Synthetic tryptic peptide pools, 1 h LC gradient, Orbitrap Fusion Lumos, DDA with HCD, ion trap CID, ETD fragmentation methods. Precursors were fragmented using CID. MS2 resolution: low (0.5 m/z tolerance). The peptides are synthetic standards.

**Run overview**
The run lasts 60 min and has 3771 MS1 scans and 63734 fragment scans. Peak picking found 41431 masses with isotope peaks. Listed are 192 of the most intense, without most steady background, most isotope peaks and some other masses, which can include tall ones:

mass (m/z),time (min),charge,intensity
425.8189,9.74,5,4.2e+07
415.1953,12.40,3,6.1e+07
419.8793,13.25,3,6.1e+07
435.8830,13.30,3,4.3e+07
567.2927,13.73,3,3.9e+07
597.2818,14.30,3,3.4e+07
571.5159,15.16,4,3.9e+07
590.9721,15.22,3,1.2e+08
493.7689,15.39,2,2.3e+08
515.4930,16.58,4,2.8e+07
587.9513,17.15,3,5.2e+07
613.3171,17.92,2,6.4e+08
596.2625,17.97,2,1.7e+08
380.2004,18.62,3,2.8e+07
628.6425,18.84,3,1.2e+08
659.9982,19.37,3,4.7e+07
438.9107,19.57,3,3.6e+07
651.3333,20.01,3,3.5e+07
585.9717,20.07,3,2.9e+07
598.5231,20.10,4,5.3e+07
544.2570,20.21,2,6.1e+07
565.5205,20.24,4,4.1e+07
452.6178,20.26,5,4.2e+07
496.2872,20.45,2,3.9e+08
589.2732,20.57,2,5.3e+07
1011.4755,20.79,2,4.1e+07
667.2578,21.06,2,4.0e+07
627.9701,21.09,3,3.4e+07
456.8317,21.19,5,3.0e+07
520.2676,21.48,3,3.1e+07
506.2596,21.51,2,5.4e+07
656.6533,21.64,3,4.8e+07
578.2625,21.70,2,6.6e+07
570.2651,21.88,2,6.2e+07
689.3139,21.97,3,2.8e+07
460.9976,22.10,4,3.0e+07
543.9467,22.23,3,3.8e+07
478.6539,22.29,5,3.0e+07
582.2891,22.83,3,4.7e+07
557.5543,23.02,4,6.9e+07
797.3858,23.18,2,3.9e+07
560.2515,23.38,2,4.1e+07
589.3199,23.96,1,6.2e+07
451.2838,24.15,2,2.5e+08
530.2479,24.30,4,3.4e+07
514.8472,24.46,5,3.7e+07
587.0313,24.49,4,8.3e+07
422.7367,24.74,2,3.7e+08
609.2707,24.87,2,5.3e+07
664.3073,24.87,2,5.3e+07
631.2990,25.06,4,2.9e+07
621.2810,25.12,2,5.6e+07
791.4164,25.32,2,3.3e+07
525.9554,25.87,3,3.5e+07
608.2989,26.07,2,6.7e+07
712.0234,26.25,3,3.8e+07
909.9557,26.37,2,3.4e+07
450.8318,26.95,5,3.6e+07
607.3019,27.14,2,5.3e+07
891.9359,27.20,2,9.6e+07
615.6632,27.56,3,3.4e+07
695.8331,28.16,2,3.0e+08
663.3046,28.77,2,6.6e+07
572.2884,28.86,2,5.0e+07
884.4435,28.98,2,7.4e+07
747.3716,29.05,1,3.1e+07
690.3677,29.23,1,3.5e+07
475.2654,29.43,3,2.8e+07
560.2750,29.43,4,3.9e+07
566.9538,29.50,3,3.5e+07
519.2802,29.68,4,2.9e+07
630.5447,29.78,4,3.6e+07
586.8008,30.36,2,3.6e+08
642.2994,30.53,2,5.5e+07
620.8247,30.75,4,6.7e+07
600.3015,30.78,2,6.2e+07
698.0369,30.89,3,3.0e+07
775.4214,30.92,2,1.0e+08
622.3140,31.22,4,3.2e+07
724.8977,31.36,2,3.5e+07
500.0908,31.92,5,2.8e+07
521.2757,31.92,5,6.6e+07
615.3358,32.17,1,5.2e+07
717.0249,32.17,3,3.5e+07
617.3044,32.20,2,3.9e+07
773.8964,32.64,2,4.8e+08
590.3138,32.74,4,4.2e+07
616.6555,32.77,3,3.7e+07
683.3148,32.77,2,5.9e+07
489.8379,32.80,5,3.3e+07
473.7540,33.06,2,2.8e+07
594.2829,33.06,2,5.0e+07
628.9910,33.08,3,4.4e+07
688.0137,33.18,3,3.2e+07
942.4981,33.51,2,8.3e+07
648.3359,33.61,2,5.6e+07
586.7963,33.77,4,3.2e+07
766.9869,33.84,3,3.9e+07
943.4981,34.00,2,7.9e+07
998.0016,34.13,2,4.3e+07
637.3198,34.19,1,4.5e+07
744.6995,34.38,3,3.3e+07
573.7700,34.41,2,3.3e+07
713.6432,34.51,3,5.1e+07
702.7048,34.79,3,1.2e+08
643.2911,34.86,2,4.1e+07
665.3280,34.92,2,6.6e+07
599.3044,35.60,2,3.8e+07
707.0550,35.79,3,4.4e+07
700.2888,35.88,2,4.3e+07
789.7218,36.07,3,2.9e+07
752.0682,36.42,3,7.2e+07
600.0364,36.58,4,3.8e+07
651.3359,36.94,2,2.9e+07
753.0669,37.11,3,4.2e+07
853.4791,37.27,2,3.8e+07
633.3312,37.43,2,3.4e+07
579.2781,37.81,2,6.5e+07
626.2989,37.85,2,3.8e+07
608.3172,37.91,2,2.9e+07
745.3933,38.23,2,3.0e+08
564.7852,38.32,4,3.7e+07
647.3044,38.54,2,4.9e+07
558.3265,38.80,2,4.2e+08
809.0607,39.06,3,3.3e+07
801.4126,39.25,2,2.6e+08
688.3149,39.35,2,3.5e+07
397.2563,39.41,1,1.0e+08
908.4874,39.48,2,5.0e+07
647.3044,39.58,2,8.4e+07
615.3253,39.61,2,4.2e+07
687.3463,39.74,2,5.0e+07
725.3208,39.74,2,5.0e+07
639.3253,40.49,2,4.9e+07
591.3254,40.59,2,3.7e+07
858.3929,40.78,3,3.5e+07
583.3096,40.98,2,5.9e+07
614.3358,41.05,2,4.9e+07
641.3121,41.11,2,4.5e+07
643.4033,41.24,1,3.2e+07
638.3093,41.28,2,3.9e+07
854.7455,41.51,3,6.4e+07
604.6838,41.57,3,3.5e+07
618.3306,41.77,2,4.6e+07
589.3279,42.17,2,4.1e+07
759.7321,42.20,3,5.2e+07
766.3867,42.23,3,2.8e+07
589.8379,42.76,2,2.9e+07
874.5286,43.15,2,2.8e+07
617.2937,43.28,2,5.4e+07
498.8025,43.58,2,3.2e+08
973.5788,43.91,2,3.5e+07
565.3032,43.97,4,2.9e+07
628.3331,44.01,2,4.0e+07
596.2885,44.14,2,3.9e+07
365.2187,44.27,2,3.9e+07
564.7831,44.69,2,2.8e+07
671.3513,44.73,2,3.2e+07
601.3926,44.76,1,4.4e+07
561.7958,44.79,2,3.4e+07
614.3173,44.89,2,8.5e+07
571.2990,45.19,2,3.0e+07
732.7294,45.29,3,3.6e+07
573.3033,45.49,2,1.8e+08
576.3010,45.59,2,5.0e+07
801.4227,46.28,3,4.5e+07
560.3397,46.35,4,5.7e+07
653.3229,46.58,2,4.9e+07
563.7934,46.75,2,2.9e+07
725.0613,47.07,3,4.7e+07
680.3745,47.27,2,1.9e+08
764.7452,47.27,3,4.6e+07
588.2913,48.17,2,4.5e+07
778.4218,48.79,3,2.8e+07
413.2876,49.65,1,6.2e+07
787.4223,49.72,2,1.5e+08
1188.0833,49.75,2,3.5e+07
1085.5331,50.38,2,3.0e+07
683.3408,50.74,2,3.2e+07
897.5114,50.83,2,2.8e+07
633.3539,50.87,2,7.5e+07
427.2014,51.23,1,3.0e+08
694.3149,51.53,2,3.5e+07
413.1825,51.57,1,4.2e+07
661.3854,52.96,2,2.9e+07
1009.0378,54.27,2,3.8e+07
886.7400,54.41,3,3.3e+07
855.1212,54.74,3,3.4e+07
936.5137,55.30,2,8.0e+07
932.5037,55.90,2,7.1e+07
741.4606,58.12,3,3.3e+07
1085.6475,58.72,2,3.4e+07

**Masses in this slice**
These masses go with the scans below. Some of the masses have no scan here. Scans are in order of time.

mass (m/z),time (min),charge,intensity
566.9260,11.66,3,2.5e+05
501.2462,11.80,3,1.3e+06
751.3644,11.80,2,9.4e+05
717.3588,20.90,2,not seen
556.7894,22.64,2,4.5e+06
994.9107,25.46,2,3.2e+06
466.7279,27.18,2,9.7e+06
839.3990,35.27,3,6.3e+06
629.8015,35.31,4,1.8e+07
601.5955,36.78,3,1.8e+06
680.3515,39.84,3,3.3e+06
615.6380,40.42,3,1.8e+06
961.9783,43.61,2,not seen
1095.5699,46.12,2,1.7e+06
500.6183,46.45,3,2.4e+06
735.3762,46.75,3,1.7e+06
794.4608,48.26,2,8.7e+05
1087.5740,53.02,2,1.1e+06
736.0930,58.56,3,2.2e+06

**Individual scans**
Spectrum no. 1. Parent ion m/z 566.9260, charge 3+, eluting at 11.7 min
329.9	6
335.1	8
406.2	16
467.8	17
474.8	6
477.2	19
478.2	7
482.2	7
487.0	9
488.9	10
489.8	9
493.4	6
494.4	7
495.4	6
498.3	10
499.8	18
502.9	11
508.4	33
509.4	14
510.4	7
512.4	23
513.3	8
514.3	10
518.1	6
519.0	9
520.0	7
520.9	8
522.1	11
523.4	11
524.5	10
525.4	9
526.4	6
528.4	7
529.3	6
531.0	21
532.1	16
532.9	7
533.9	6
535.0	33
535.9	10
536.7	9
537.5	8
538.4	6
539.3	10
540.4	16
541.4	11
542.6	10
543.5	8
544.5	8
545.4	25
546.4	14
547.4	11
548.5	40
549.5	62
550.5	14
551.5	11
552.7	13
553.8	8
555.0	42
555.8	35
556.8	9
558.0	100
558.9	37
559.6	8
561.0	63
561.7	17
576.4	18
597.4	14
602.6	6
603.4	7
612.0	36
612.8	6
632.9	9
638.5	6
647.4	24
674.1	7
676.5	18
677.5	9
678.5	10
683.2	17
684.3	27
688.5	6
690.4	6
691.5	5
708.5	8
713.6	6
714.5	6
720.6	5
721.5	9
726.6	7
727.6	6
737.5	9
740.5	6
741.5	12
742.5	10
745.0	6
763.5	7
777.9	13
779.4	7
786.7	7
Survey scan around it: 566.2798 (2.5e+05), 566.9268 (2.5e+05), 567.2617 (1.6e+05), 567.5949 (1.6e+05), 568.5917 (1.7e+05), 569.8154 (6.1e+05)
What each peak is:
ion	m/z
y2 +C[Carbamidomethyl]R	335.1
y3 +A	406.2
y4 +A	477.2
y5 +A	548.5
y6 +Q	676.5
y10^2	508.4
b7	684.3
b11^2	512.4
b12^2 +Q	576.4
b13^2 +A	612.0
b14^2 +A	647.4
precursor-H2O^3	561.0
y4+i	478.2
y6+i	677.5
Leading candidate: STAHASEPGGQQAAAC[Carbamidomethyl]R
Probability correct: 0.99
Other candidates: -

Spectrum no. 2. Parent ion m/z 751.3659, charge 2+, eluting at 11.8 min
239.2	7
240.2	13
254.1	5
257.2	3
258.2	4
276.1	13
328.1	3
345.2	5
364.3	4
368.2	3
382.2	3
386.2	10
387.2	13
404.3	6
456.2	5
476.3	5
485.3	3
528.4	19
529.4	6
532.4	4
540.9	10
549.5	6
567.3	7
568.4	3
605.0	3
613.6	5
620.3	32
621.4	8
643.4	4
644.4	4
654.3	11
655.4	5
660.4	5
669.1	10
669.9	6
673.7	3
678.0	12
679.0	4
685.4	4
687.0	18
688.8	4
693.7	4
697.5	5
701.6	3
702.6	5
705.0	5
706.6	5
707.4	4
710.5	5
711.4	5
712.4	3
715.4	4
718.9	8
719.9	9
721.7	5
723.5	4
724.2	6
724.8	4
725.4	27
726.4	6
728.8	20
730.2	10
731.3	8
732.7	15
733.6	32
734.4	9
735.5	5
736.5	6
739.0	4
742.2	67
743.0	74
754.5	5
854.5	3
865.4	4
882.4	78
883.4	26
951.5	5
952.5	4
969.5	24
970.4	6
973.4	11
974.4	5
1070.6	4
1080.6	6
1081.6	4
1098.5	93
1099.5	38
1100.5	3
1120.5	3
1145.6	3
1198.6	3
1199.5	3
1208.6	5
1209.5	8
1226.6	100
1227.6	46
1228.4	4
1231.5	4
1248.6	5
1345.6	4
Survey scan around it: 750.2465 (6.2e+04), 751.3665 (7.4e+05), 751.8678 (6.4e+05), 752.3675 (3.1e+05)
What each peak is:
ion	m/z
y2 +KE	276.1
y3 +Q	404.3
y5 +SE	620.3
y10	1120.5
y11 +Q	1248.6
y12 +P	1345.6
b2 +RP	254.1
b3 +Q	382.2
b5 +AN	567.3
b6 +S	654.3
b8 +VE	882.4
b9 +S	969.5
b10 +E	1098.5
b11 +Q	1226.6
b12^2 +K	678.0
y2-H2O	258.2
y3-H2O	386.2
y3-NH3	387.2
y11-NH3	1231.5
b3-H2O	364.3
b8-NH3	865.4
b9-H2O	951.5
b10-H2O	1080.6
b10-H2O^2	540.9
b11-H2O	1208.6
b11-NH3	1209.5
a7	725.4
a8	854.5
a11	1198.6
precursor-H2O^2	742.2
b5+i	568.4
y5+i	621.4
b6+i	655.4
b8+i	883.4
b9+i	970.4
b10+i	1099.5
b11+i	1227.6
Leading candidate: RPQANSVESEQKE
Probability correct: 0.99
Other candidates: -

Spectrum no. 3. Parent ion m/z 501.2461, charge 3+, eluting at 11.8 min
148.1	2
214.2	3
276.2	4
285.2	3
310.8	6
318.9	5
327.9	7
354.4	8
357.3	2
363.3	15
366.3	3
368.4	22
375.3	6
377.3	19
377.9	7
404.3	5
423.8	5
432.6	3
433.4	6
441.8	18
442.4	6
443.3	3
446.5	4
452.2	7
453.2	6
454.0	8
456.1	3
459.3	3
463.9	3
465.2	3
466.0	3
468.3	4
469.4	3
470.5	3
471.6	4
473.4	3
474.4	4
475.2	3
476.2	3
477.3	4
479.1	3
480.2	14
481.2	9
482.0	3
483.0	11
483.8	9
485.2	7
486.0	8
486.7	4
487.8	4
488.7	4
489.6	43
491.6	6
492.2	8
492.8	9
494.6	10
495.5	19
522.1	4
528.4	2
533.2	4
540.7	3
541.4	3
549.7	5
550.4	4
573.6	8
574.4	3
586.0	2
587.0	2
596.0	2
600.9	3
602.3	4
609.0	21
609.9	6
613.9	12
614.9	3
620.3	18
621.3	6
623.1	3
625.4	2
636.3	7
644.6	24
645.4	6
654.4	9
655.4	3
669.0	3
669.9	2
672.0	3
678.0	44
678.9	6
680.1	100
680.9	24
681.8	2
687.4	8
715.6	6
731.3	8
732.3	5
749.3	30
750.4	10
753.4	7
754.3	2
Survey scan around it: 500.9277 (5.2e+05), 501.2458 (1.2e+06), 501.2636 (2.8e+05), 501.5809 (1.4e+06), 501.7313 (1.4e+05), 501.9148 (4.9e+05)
The same neutral mass as scan 2, at another charge and at about the same time. Shared peaks include scan 2's b6, b12^2, y2, y3 and y5.
What each peak is:
ion	m/z
y1 +E	148.1
y2 +K	276.2
y3 +Q	404.3
y4 +E	533.2
y5 +S	620.3
y6 +E	749.3
b6	654.4
b7 +V	753.4
b7^2	377.3
b8^2 +E	441.8
b11^2 +SEQ	613.9
b12^2 +K	678.0
b7-H2O^2	368.4
precursor-H2O^3	495.5
y5+i	621.3
b6+i	655.4
y6+i	750.4
b7+i	754.3
Leading candidate: RPQANSVESEQKE
Probability correct: 0.99
Other candidates: -

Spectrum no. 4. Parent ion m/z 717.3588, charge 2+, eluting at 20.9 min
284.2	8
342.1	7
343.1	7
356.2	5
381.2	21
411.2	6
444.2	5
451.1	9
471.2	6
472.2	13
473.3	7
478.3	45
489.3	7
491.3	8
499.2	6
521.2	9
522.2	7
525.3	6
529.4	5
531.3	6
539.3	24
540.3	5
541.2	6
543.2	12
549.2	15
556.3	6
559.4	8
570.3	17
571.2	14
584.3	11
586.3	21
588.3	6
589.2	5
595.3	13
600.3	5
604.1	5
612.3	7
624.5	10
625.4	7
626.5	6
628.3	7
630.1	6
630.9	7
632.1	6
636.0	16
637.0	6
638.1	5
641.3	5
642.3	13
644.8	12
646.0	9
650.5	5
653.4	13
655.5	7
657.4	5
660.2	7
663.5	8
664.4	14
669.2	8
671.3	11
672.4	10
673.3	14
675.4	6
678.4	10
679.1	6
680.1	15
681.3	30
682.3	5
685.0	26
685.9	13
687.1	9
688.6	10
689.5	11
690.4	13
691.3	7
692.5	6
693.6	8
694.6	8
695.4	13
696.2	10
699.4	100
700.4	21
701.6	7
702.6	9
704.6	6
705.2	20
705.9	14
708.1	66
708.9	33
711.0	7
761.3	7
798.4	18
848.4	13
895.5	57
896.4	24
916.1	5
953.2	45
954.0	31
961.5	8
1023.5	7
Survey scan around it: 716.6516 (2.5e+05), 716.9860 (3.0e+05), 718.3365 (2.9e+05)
What each peak is:
ion	m/z
y5	499.2
y6 +S	586.3
y8 +PD	798.4
y9 +P	895.5
y10 +Q	1023.5
b6	411.2
b7 +Q	539.3
b10 +PPD	848.4
b7-H2O	521.2
precursor-H2O^2	708.1
b7+i	540.3
y9+i	896.4
Leading candidate: PGAGGAQPPDSPAGVR
Probability correct: 0.90
Other candidates: -

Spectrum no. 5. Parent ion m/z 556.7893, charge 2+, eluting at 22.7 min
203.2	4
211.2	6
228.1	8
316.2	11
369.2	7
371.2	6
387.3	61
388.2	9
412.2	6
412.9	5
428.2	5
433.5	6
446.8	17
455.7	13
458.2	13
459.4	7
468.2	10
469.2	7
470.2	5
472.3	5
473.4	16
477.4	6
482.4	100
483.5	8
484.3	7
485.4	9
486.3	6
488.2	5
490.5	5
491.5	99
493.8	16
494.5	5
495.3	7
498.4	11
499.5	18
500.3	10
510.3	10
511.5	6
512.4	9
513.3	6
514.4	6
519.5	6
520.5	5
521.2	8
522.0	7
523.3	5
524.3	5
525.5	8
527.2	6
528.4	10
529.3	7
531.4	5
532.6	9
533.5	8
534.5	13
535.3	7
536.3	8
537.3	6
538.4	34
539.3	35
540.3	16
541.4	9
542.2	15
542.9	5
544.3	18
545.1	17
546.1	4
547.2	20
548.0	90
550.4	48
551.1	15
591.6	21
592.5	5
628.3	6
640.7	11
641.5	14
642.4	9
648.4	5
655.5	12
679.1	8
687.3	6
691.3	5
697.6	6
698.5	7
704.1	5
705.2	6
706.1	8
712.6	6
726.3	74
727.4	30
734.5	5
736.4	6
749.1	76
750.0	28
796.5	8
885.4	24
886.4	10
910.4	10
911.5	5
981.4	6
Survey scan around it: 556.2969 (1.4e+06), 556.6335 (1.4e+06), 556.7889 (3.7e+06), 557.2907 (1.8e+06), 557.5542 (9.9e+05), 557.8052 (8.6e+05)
What each peak is:
ion	m/z
y2 +AL	203.2
y4 +PS	387.3
y5 +A	458.2
y10	885.4
b2 +AR	228.1
b7	655.5
b8 +A	726.3
b10 +PS	910.4
b10^2	455.7
b11 +A	981.4
b11^2	491.5
y4-H2O	369.2
b2-NH3	211.2
precursor-H2O^2	548.0
y4+i	388.2
b8+i	727.4
y10+i	886.4
b10+i	911.5
Leading candidate: ARPAGSDAPSAL
Probability correct: 0.99
Other candidates: -

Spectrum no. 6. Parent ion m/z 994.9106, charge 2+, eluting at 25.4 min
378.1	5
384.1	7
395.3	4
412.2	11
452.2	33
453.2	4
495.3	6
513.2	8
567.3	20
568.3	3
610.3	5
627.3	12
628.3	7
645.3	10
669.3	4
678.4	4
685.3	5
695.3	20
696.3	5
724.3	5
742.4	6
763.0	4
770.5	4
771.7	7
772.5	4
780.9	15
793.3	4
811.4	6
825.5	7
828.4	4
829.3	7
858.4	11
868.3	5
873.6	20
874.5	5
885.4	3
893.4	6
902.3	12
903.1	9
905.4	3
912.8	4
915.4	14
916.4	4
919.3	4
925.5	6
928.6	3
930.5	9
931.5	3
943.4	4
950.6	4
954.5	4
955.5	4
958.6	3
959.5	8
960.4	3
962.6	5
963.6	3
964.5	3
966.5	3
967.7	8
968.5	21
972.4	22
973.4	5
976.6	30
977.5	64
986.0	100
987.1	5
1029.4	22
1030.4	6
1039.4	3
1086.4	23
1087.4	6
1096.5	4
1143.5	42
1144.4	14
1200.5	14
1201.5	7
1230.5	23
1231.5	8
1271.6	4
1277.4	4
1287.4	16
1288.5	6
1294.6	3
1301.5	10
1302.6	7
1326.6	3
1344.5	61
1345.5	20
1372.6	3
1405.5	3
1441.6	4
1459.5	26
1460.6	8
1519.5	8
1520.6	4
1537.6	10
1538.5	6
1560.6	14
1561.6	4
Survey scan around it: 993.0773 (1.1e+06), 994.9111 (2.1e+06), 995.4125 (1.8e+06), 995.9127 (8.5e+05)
What each peak is:
ion	m/z
y3 +GYR	395.3
y4 +G	452.2
y5 +D	567.3
y6 +Q	695.3
y7 +Y	858.4
y8 +G	915.4
y9 +G	972.4
y10 +G	1029.4
y11 +G	1086.4
y12 +G	1143.5
y13 +S	1230.5
y14 +G	1287.4
y15 +G	1344.5
y16 +D	1459.5
y17 +T	1560.6
y17^2	780.9
y19^2 +GW	902.3
b6	645.3
b15	1294.6
b17 +QD	1537.6
y3-NH3	378.1
y6-NH3	678.4
y15-H2O	1326.6
y16-H2O	1441.6
b4-NH3	412.2
b5-NH3	513.2
b6-H2O	627.3
b7-NH3	685.3
b8-NH3	742.4
b9-H2O	828.4
b9-NH3	829.3
b10-H2O	885.4
b11-NH3	943.4
b15-NH3	1277.4
b16-NH3	1405.5
b17-H2O	1519.5
precursor-H2O^2	986.0
y4+i	453.2
y5+i	568.3
y6+i	696.3
y8+i	916.4
y9+i	973.4
y10+i	1030.4
y11+i	1087.4
y12+i	1144.4
y13+i	1231.5
y14+i	1288.5
y15+i	1345.5
y16+i	1460.6
b17+i	1538.5
y17+i	1561.6
Leading candidate: QGGWTDGGSGGGGGYQDGGYR
Probability correct: 0.99
Other candidates: -

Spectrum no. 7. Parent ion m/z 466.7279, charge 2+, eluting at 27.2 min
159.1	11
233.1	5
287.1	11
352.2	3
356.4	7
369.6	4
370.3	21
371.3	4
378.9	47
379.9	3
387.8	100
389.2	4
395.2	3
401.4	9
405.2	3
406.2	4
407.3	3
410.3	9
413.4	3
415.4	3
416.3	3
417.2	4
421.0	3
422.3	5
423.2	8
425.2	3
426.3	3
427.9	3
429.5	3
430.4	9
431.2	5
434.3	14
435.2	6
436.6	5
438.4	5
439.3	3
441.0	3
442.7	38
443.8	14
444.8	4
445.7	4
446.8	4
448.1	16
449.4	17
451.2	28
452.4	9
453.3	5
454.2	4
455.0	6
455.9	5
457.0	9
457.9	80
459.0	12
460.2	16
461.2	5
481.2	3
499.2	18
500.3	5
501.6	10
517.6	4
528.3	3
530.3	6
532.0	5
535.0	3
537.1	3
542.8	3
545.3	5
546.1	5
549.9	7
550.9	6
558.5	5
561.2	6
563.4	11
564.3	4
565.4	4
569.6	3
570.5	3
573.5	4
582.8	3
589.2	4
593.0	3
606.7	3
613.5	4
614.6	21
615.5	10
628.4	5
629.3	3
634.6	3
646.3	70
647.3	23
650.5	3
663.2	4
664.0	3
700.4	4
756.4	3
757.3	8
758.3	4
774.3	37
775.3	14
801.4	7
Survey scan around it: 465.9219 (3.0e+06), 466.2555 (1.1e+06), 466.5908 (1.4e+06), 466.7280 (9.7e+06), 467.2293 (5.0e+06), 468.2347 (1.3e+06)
What each peak is:
ion	m/z
y2 +TL	233.1
y3 +H	370.3
y4 +E	499.2
y5 +F	646.3
y6 +Q	774.3
y6^2	387.8
b2 +SA	159.1
b3 +Q	287.1
b4 +F	434.3
b5 +E	563.4
b6 +H	700.4
b7 +T	801.4
b7^2	401.4
y3-H2O	352.2
y4-H2O	481.2
y6-H2O	756.4
y6-NH3	757.3
y6-H2O^2	378.9
b4-NH3	417.2
b5-H2O	545.3
precursor-H2O^2	457.9
y3+i	371.3
y4+i	500.3
b5+i	564.3
y5+i	647.3
y6-NH3+i	758.3
y6+i	775.3
Leading candidate: SAQFEHTL
Probability correct: 0.99
Other candidates: -

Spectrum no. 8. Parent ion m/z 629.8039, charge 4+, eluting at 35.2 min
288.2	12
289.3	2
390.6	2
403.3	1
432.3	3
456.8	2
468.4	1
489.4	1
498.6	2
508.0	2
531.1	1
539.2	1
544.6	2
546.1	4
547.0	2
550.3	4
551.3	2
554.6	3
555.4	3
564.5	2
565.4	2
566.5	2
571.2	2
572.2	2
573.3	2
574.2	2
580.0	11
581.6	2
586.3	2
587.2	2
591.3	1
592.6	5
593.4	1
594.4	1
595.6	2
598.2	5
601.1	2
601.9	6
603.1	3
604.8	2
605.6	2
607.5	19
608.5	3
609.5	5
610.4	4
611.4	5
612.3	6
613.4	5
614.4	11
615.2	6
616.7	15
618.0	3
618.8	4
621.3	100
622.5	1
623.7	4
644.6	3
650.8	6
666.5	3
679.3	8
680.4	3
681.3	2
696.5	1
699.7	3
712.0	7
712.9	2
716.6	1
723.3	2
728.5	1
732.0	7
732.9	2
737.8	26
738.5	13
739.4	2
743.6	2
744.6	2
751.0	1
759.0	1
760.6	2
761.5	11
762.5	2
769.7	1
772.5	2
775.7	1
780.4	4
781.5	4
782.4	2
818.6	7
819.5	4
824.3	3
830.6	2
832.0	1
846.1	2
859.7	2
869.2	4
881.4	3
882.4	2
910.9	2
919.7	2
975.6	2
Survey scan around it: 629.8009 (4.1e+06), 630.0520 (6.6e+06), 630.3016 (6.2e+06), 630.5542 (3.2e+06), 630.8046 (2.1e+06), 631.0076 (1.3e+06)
What each peak is:
ion	m/z
y2 +IR	288.2
y4 +M[Oxidation]D	550.3
y5 +E	679.3
y6 +T	780.4
y7 +T	881.4
b13^2	761.5
b15^3 +NT	580.0
b16-H2O^3	607.5
b19-H2O^3	737.8
y4+i	551.3
y5+i	680.4
y7+i	882.4
Leading candidate: AFWDVHRPVPGC[Carbamidomethyl]VNTTEM[Oxidation]DIR
Probability correct: 0.99
Other candidates: -

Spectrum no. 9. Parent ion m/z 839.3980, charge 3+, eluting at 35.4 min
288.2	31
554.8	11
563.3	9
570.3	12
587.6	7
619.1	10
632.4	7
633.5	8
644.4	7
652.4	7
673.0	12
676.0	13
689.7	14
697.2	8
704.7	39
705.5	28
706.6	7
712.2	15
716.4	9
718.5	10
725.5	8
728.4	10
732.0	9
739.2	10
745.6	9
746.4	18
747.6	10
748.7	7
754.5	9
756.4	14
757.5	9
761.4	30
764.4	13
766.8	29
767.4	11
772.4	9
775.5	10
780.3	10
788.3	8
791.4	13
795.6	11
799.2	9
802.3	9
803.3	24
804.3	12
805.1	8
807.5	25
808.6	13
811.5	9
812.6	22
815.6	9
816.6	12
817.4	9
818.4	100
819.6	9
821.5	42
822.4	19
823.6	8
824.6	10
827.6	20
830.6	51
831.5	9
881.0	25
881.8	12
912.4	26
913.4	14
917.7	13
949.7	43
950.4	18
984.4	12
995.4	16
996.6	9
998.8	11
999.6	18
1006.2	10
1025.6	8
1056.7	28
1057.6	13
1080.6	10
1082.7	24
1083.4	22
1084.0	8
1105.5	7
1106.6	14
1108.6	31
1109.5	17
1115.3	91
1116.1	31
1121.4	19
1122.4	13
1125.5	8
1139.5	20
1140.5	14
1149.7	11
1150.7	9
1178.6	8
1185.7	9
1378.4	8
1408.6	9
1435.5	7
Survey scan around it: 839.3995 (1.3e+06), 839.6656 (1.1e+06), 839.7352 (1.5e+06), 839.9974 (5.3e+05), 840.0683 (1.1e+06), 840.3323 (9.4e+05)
The same neutral mass as scan 8, at another charge and at about the same time. The peaks in common include that scan's b13^2, y2 and y6.
What each peak is:
ion	m/z
y2 +IR	288.2
y6	780.3
y8 +NT	995.4
y12	1408.6
y13^2 +V	754.5
y15^2 +RP	881.0
y15^3	587.6
y16^2 +H	949.7
y16^3	633.5
y18^2 +DV	1056.7
y19^2 +W	1149.7
b6	756.4
b7 +R	912.4
b9 +PV	1108.6
b9^2	554.8
b12^2 +PGC[Carbamidomethyl]	712.2
b13^2 +V	761.4
b14^2 +N	818.4
b19^2	1115.3
y12^2 or y18^3	704.7
b7+i	913.4
y8+i	996.6
b9+i	1109.5
Leading candidate: AFWDVHRPVPGC[Carbamidomethyl]VNTTEM[Oxidation]DIR
Probability correct: 0.99
Other candidates: -

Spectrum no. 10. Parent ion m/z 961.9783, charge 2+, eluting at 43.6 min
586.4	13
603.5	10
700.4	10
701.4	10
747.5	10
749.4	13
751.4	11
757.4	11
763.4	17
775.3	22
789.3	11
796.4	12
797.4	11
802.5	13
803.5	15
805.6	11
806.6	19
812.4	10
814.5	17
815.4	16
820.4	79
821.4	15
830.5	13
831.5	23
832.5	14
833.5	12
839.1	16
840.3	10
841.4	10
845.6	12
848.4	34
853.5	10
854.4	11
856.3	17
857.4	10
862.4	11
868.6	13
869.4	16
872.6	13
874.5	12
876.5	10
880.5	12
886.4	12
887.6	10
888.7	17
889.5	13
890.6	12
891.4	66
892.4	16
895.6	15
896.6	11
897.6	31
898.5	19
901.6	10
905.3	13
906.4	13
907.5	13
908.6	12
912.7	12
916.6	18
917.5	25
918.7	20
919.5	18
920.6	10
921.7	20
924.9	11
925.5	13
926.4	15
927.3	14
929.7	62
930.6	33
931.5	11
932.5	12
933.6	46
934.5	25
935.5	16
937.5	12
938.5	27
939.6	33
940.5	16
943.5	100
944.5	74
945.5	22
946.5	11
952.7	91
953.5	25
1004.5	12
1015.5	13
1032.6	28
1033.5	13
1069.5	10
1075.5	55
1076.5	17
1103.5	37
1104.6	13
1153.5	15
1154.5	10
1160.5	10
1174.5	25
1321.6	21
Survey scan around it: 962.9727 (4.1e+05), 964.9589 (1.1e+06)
What each peak is:
ion	m/z
y7	763.4
y8 +G	820.4
y9 +A	891.4
y11 +LA	1075.5
y12 +V	1174.5
y13 +F	1321.6
b6	749.4
b7 +V	848.4
b9 +LA	1032.6
b10 +A	1103.5
b11 +G	1160.5
b8-H2O	943.5
b9-NH3	1015.5
precursor-H2O^2	952.7
y8+i	821.4
y9+i	892.4
b8-H2O+i	944.5
b9+i	1033.5
y11+i	1076.5
b10+i	1104.6
Leading candidate: VM[Oxidation]INQFVLAAGC[Carbamidomethyl]AADQAK
Probability correct: 0.98
Other candidates: -

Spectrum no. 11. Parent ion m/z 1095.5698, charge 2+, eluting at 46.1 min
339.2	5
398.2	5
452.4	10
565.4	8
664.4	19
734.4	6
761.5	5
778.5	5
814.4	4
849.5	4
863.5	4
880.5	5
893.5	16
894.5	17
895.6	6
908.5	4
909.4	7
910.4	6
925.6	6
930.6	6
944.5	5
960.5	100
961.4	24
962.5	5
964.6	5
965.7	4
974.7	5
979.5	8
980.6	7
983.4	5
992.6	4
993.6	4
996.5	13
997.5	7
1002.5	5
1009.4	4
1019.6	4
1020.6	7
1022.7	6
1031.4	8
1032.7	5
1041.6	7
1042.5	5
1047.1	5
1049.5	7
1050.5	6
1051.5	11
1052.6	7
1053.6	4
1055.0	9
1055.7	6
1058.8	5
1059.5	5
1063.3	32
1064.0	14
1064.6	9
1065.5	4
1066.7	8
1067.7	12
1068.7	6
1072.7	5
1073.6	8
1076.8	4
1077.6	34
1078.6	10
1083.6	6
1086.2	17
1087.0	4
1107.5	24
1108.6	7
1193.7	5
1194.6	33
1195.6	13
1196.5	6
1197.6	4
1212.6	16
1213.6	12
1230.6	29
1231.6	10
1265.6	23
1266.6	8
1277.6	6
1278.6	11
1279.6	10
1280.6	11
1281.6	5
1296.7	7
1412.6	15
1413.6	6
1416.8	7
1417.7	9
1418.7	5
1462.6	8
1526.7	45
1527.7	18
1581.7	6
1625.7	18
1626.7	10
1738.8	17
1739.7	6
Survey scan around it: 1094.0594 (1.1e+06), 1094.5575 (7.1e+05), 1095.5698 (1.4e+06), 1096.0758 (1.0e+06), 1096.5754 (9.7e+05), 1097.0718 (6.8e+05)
What each peak is:
ion	m/z
y7	734.4
y8 +E	863.5
y9 +P	960.5
y10 +F	1107.5
y11 +S	1194.6
y12 +A	1265.6
y13 +M[Oxidation]	1412.6
y14 +N	1526.7
y15 +V	1625.7
y16 +L	1738.8
y19^2 +QLI	1047.1
b3 +PQL	339.2
b4 +I	452.4
b5 +L	565.4
b6 +V	664.4
b7 +N	778.5
b8 +M[Oxidation]	925.6
b9 +A	996.5
b10 +S	1083.6
b11 +F	1230.6
b7-NH3	761.5
b8-NH3	908.5
b9-NH3	979.5
b11-H2O	1212.6
y9+i	961.4
b9+i	997.5
y10+i	1108.6
y11+i	1195.6
b11+i	1231.6
y12+i	1266.6
y13+i	1413.6
y14+i	1527.7
y15+i	1626.7
y16+i	1739.7
Leading candidate: PQLILVNM[Oxidation]ASFPEC[Carbamidomethyl]TAAAIK
Probability correct: 0.99
Other candidates: -

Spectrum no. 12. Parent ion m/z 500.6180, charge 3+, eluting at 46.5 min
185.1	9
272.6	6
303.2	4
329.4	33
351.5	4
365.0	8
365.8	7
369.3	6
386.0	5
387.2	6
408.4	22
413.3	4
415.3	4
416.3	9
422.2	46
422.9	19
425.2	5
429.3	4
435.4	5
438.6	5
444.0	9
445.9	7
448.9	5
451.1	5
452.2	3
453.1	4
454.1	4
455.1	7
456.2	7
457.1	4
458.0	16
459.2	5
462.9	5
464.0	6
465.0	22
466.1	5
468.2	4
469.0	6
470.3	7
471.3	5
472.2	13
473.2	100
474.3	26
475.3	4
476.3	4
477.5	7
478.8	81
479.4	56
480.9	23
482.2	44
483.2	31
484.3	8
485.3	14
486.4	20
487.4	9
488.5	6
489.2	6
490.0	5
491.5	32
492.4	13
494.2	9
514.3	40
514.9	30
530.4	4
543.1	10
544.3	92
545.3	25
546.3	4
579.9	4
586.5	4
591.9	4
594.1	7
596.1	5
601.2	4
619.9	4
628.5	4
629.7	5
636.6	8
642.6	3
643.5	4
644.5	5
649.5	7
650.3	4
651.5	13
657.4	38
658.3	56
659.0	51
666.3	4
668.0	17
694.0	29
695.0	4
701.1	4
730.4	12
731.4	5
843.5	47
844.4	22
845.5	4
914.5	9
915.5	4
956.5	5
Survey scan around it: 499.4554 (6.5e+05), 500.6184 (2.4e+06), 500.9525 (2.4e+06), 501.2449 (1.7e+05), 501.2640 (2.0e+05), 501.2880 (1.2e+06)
What each peak is:
ion	m/z
y2 +HF	303.2
y3 +L	416.3
y4 +G	473.2
y5 +A	544.3
y6 +I	657.4
y6^2	329.4
y11^2	658.3
y12^2 +A	694.0
b2 +LA	185.1
b6	730.4
b7 +I	843.5
b7^2	422.2
b8 +I	956.5
b8^2	478.8
b9^2 +A	514.3
b10^2 +G	543.1
b12^2 +LH	668.0
y4+i	474.3
y5+i	545.3
b6+i	731.4
b7+i	844.4
Leading candidate: LAERPYIIAGLHF
Probability correct: 0.99
Other candidates: -

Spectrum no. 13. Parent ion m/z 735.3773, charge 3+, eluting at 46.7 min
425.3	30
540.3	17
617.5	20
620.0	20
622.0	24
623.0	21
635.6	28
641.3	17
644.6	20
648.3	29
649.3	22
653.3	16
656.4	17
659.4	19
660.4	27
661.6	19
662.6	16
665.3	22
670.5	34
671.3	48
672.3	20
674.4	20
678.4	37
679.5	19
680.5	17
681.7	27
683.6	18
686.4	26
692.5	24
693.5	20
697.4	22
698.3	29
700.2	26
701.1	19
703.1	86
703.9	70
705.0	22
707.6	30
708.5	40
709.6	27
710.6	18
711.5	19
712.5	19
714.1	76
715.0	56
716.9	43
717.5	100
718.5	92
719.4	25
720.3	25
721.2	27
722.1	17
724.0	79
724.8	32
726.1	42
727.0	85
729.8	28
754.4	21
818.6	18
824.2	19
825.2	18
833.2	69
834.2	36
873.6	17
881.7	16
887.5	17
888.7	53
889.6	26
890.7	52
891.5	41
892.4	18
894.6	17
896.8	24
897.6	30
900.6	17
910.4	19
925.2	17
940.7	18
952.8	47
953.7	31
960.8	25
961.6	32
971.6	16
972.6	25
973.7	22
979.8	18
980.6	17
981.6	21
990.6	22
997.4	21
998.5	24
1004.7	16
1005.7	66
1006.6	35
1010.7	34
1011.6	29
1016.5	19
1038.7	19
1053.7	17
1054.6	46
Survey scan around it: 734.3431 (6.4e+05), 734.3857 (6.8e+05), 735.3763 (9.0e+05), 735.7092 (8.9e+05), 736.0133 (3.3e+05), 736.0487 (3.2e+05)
What each peak is:
ion	m/z
y3 +SYR	425.3
y5 +LD	653.3
y6 +T	754.4
y10^2	620.0
y17^2	1010.7
y18^3 +S	703.1
b13^2	726.1
b16^2 +TLD	890.7
y4 or b5	540.3
y14^2 or b15^2	833.2
Leading candidate: PSVQQGLQQSFLHTLDSYR
Probability correct: 0.99
Other candidates: -

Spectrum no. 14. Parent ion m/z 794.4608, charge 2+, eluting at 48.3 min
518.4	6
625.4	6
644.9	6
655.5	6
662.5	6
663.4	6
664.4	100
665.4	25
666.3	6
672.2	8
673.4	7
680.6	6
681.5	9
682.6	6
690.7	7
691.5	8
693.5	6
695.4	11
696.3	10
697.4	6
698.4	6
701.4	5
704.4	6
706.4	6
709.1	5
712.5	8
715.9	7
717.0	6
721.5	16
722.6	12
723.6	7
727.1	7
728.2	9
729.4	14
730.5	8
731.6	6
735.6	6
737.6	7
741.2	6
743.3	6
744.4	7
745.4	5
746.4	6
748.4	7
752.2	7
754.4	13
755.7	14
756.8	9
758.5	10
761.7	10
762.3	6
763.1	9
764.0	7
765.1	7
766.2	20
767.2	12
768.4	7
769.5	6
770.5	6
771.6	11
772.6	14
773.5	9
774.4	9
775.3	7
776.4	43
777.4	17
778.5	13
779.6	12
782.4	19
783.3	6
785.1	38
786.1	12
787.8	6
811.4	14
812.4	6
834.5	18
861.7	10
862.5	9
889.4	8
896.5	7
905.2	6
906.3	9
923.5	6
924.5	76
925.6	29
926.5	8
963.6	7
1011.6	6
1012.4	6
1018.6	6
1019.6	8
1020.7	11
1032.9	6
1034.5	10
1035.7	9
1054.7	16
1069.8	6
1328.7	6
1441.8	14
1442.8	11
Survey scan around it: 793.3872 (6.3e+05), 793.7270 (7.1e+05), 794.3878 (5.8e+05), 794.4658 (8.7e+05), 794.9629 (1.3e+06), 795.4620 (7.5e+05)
What each peak is:
ion	m/z
y6	664.4
y7 +I	777.4
y8 +G	834.5
y9 +E	963.6
y10 +A	1034.5
y13^2 +ELL	695.4
b6	625.4
b7 +E	754.4
b8 +G	811.4
b9 +I	924.5
b13	1328.7
b14 +I	1441.8
a9	896.5
precursor-H2O^2	785.1
y6+i	665.4
b8+i	812.4
b9+i	925.6
b14+i	1442.8
Leading candidate: VVELLAEGIPAHVIQ
Probability correct: 0.99
Other candidates: -

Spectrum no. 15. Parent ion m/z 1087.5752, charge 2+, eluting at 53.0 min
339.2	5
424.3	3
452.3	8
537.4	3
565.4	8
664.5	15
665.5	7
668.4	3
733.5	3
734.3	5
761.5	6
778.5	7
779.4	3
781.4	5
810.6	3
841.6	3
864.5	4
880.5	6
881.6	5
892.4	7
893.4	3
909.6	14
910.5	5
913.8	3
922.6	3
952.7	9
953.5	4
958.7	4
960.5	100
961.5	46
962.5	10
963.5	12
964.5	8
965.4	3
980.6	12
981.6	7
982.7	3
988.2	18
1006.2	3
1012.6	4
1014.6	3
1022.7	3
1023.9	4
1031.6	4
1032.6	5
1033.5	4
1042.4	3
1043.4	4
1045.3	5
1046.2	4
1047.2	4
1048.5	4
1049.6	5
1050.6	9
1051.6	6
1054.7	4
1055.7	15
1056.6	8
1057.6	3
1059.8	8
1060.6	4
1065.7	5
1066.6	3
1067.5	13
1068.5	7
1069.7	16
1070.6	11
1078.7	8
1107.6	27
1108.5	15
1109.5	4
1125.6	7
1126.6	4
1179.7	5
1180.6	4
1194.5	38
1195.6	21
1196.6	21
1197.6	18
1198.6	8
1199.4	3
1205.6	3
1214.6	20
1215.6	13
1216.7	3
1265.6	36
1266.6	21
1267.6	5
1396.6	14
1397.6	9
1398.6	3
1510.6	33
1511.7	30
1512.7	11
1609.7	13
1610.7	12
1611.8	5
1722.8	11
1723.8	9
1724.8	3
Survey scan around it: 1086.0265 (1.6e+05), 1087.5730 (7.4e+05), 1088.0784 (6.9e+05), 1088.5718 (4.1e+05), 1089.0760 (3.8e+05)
Relative to scan 11, the neutral mass is about 15.99 Da lighter. Recurring here: scan 11's b5, b6, b7, y7, y9, y10, y11 and y12. Moved by the same mass: scan 11's b8 to 909.6, b9 to 980.6, b10 to 1067.5, b11 to 1214.6, y13 to 1396.6.
What each peak is:
ion	m/z
y7	734.3
y9 +PE	960.5
y10 +F	1107.6
y11 +S	1194.5
y12 +A	1265.6
y13 +M	1396.6
y14 +N	1510.6
y15 +V	1609.7
y16 +L	1722.8
b3 +PQL	339.2
b4 +I	452.3
b5 +L	565.4
b6 +V	664.5
b7 +N	778.5
b8 +M	909.6
b9 +A	980.6
b10 +S	1067.5
b11 +F	1214.6
b7-NH3	761.5
b8-NH3	892.4
b9-NH3	963.5
b10-H2O	1049.6
b10-NH3	1050.6
a4	424.3
a5	537.4
a9	952.7
b6+i	665.5
b7+i	779.4
b8-NH3+i	893.4
b8+i	910.5
y9+i	961.5
b9-NH3+i	964.5
b9+i	981.6
b10-NH3+i	1051.6
b10+i	1068.5
y10+i	1108.5
y11+i	1195.6
b11+i	1215.6
y12+i	1266.6
y13+i	1397.6
y14+i	1511.7
y15+i	1610.7
y16+i	1723.8
Leading candidate: PQLILVNMASFPEC[Carbamidomethyl]TAAAIK
Probability correct: 0.99
Other candidates: -

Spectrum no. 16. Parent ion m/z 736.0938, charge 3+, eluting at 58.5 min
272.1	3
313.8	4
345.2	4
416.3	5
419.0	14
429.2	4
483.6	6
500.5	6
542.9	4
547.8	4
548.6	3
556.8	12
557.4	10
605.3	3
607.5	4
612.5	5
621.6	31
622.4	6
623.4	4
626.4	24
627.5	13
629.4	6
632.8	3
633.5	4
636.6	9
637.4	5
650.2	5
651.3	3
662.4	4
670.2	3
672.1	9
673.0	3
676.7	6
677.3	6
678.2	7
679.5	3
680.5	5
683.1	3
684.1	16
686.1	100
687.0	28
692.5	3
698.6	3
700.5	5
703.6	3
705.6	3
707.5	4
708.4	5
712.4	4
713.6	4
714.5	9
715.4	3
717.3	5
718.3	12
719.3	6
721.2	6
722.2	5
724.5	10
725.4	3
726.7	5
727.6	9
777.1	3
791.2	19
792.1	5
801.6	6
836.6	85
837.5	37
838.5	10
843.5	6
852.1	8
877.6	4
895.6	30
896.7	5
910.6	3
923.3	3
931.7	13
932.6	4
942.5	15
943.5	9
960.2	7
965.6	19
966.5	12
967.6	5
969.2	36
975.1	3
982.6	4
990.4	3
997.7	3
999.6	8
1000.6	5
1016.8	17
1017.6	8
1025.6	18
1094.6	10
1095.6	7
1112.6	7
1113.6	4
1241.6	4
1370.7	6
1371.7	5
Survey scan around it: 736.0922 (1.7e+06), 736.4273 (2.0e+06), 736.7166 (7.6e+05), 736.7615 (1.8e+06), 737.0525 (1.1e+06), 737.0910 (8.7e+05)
What each peak is:
ion	m/z
y3 +GIR	345.2
y4 +A	416.3
y6 +PL	626.4
y8 +PL	836.6
y8^2	419.0
y9 +E	965.6
y10 +E	1094.6
b2 +DR	272.1
b5 +PLF	629.4
b7 +TL	843.5
b8 +V	942.5
b9 +G	999.6
b10 +L	1112.6
b10^2	556.8
b11 +E	1241.6
b11^2	621.6
b12 +E	1370.7
b12^2	686.1
b14^2 +PL	791.2
b17^2 +PLA	931.7
b19^2 +GI	1016.8
y6+i	627.5
y8+i	837.5
b8+i	943.5
y9+i	966.5
b9+i	1000.6
b10+i	1113.6
b12+i	1371.7
Leading candidate: DRPLFTLVGLEEPLPLAGIR
Probability correct: 0.99
Other candidates: -

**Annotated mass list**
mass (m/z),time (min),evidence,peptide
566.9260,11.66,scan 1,STAHASEPGGQQAAAC[Carbamidomethyl]R
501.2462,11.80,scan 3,RPQANSVESEQKE
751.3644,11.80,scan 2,RPQANSVESEQKE
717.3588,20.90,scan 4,PGAGGAQPPDSPAGVR
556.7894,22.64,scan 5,ARPAGSDAPSAL
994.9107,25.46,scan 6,QGGWTDGGSGGGGGYQDGGYR
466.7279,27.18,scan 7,SAQFEHTL
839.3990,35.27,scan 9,AFWDVHRPVPGC[Carbamidomethyl]VNTTEM[Oxidation]DIR
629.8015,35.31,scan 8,AFWDVHRPVPGC[Carbamidomethyl]VNTTEM[Oxidation]DIR
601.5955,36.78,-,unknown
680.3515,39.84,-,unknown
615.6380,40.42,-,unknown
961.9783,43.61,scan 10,VM[Oxidation]INQFVLAAGC[Carbamidomethyl]AADQAK
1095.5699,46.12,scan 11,PQLILVNM[Oxidation]ASFPEC[Carbamidomethyl]TAAAIK
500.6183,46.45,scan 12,LAERPYIIAGLHF
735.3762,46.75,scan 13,PSVQQGLQQSFLHTLDSYR
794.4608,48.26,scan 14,VVELLAEGIPAHVIQ
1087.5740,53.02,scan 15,PQLILVNMASFPEC[Carbamidomethyl]TAAAIK
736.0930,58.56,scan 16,DRPLFTLVGLEEPLPLAGIR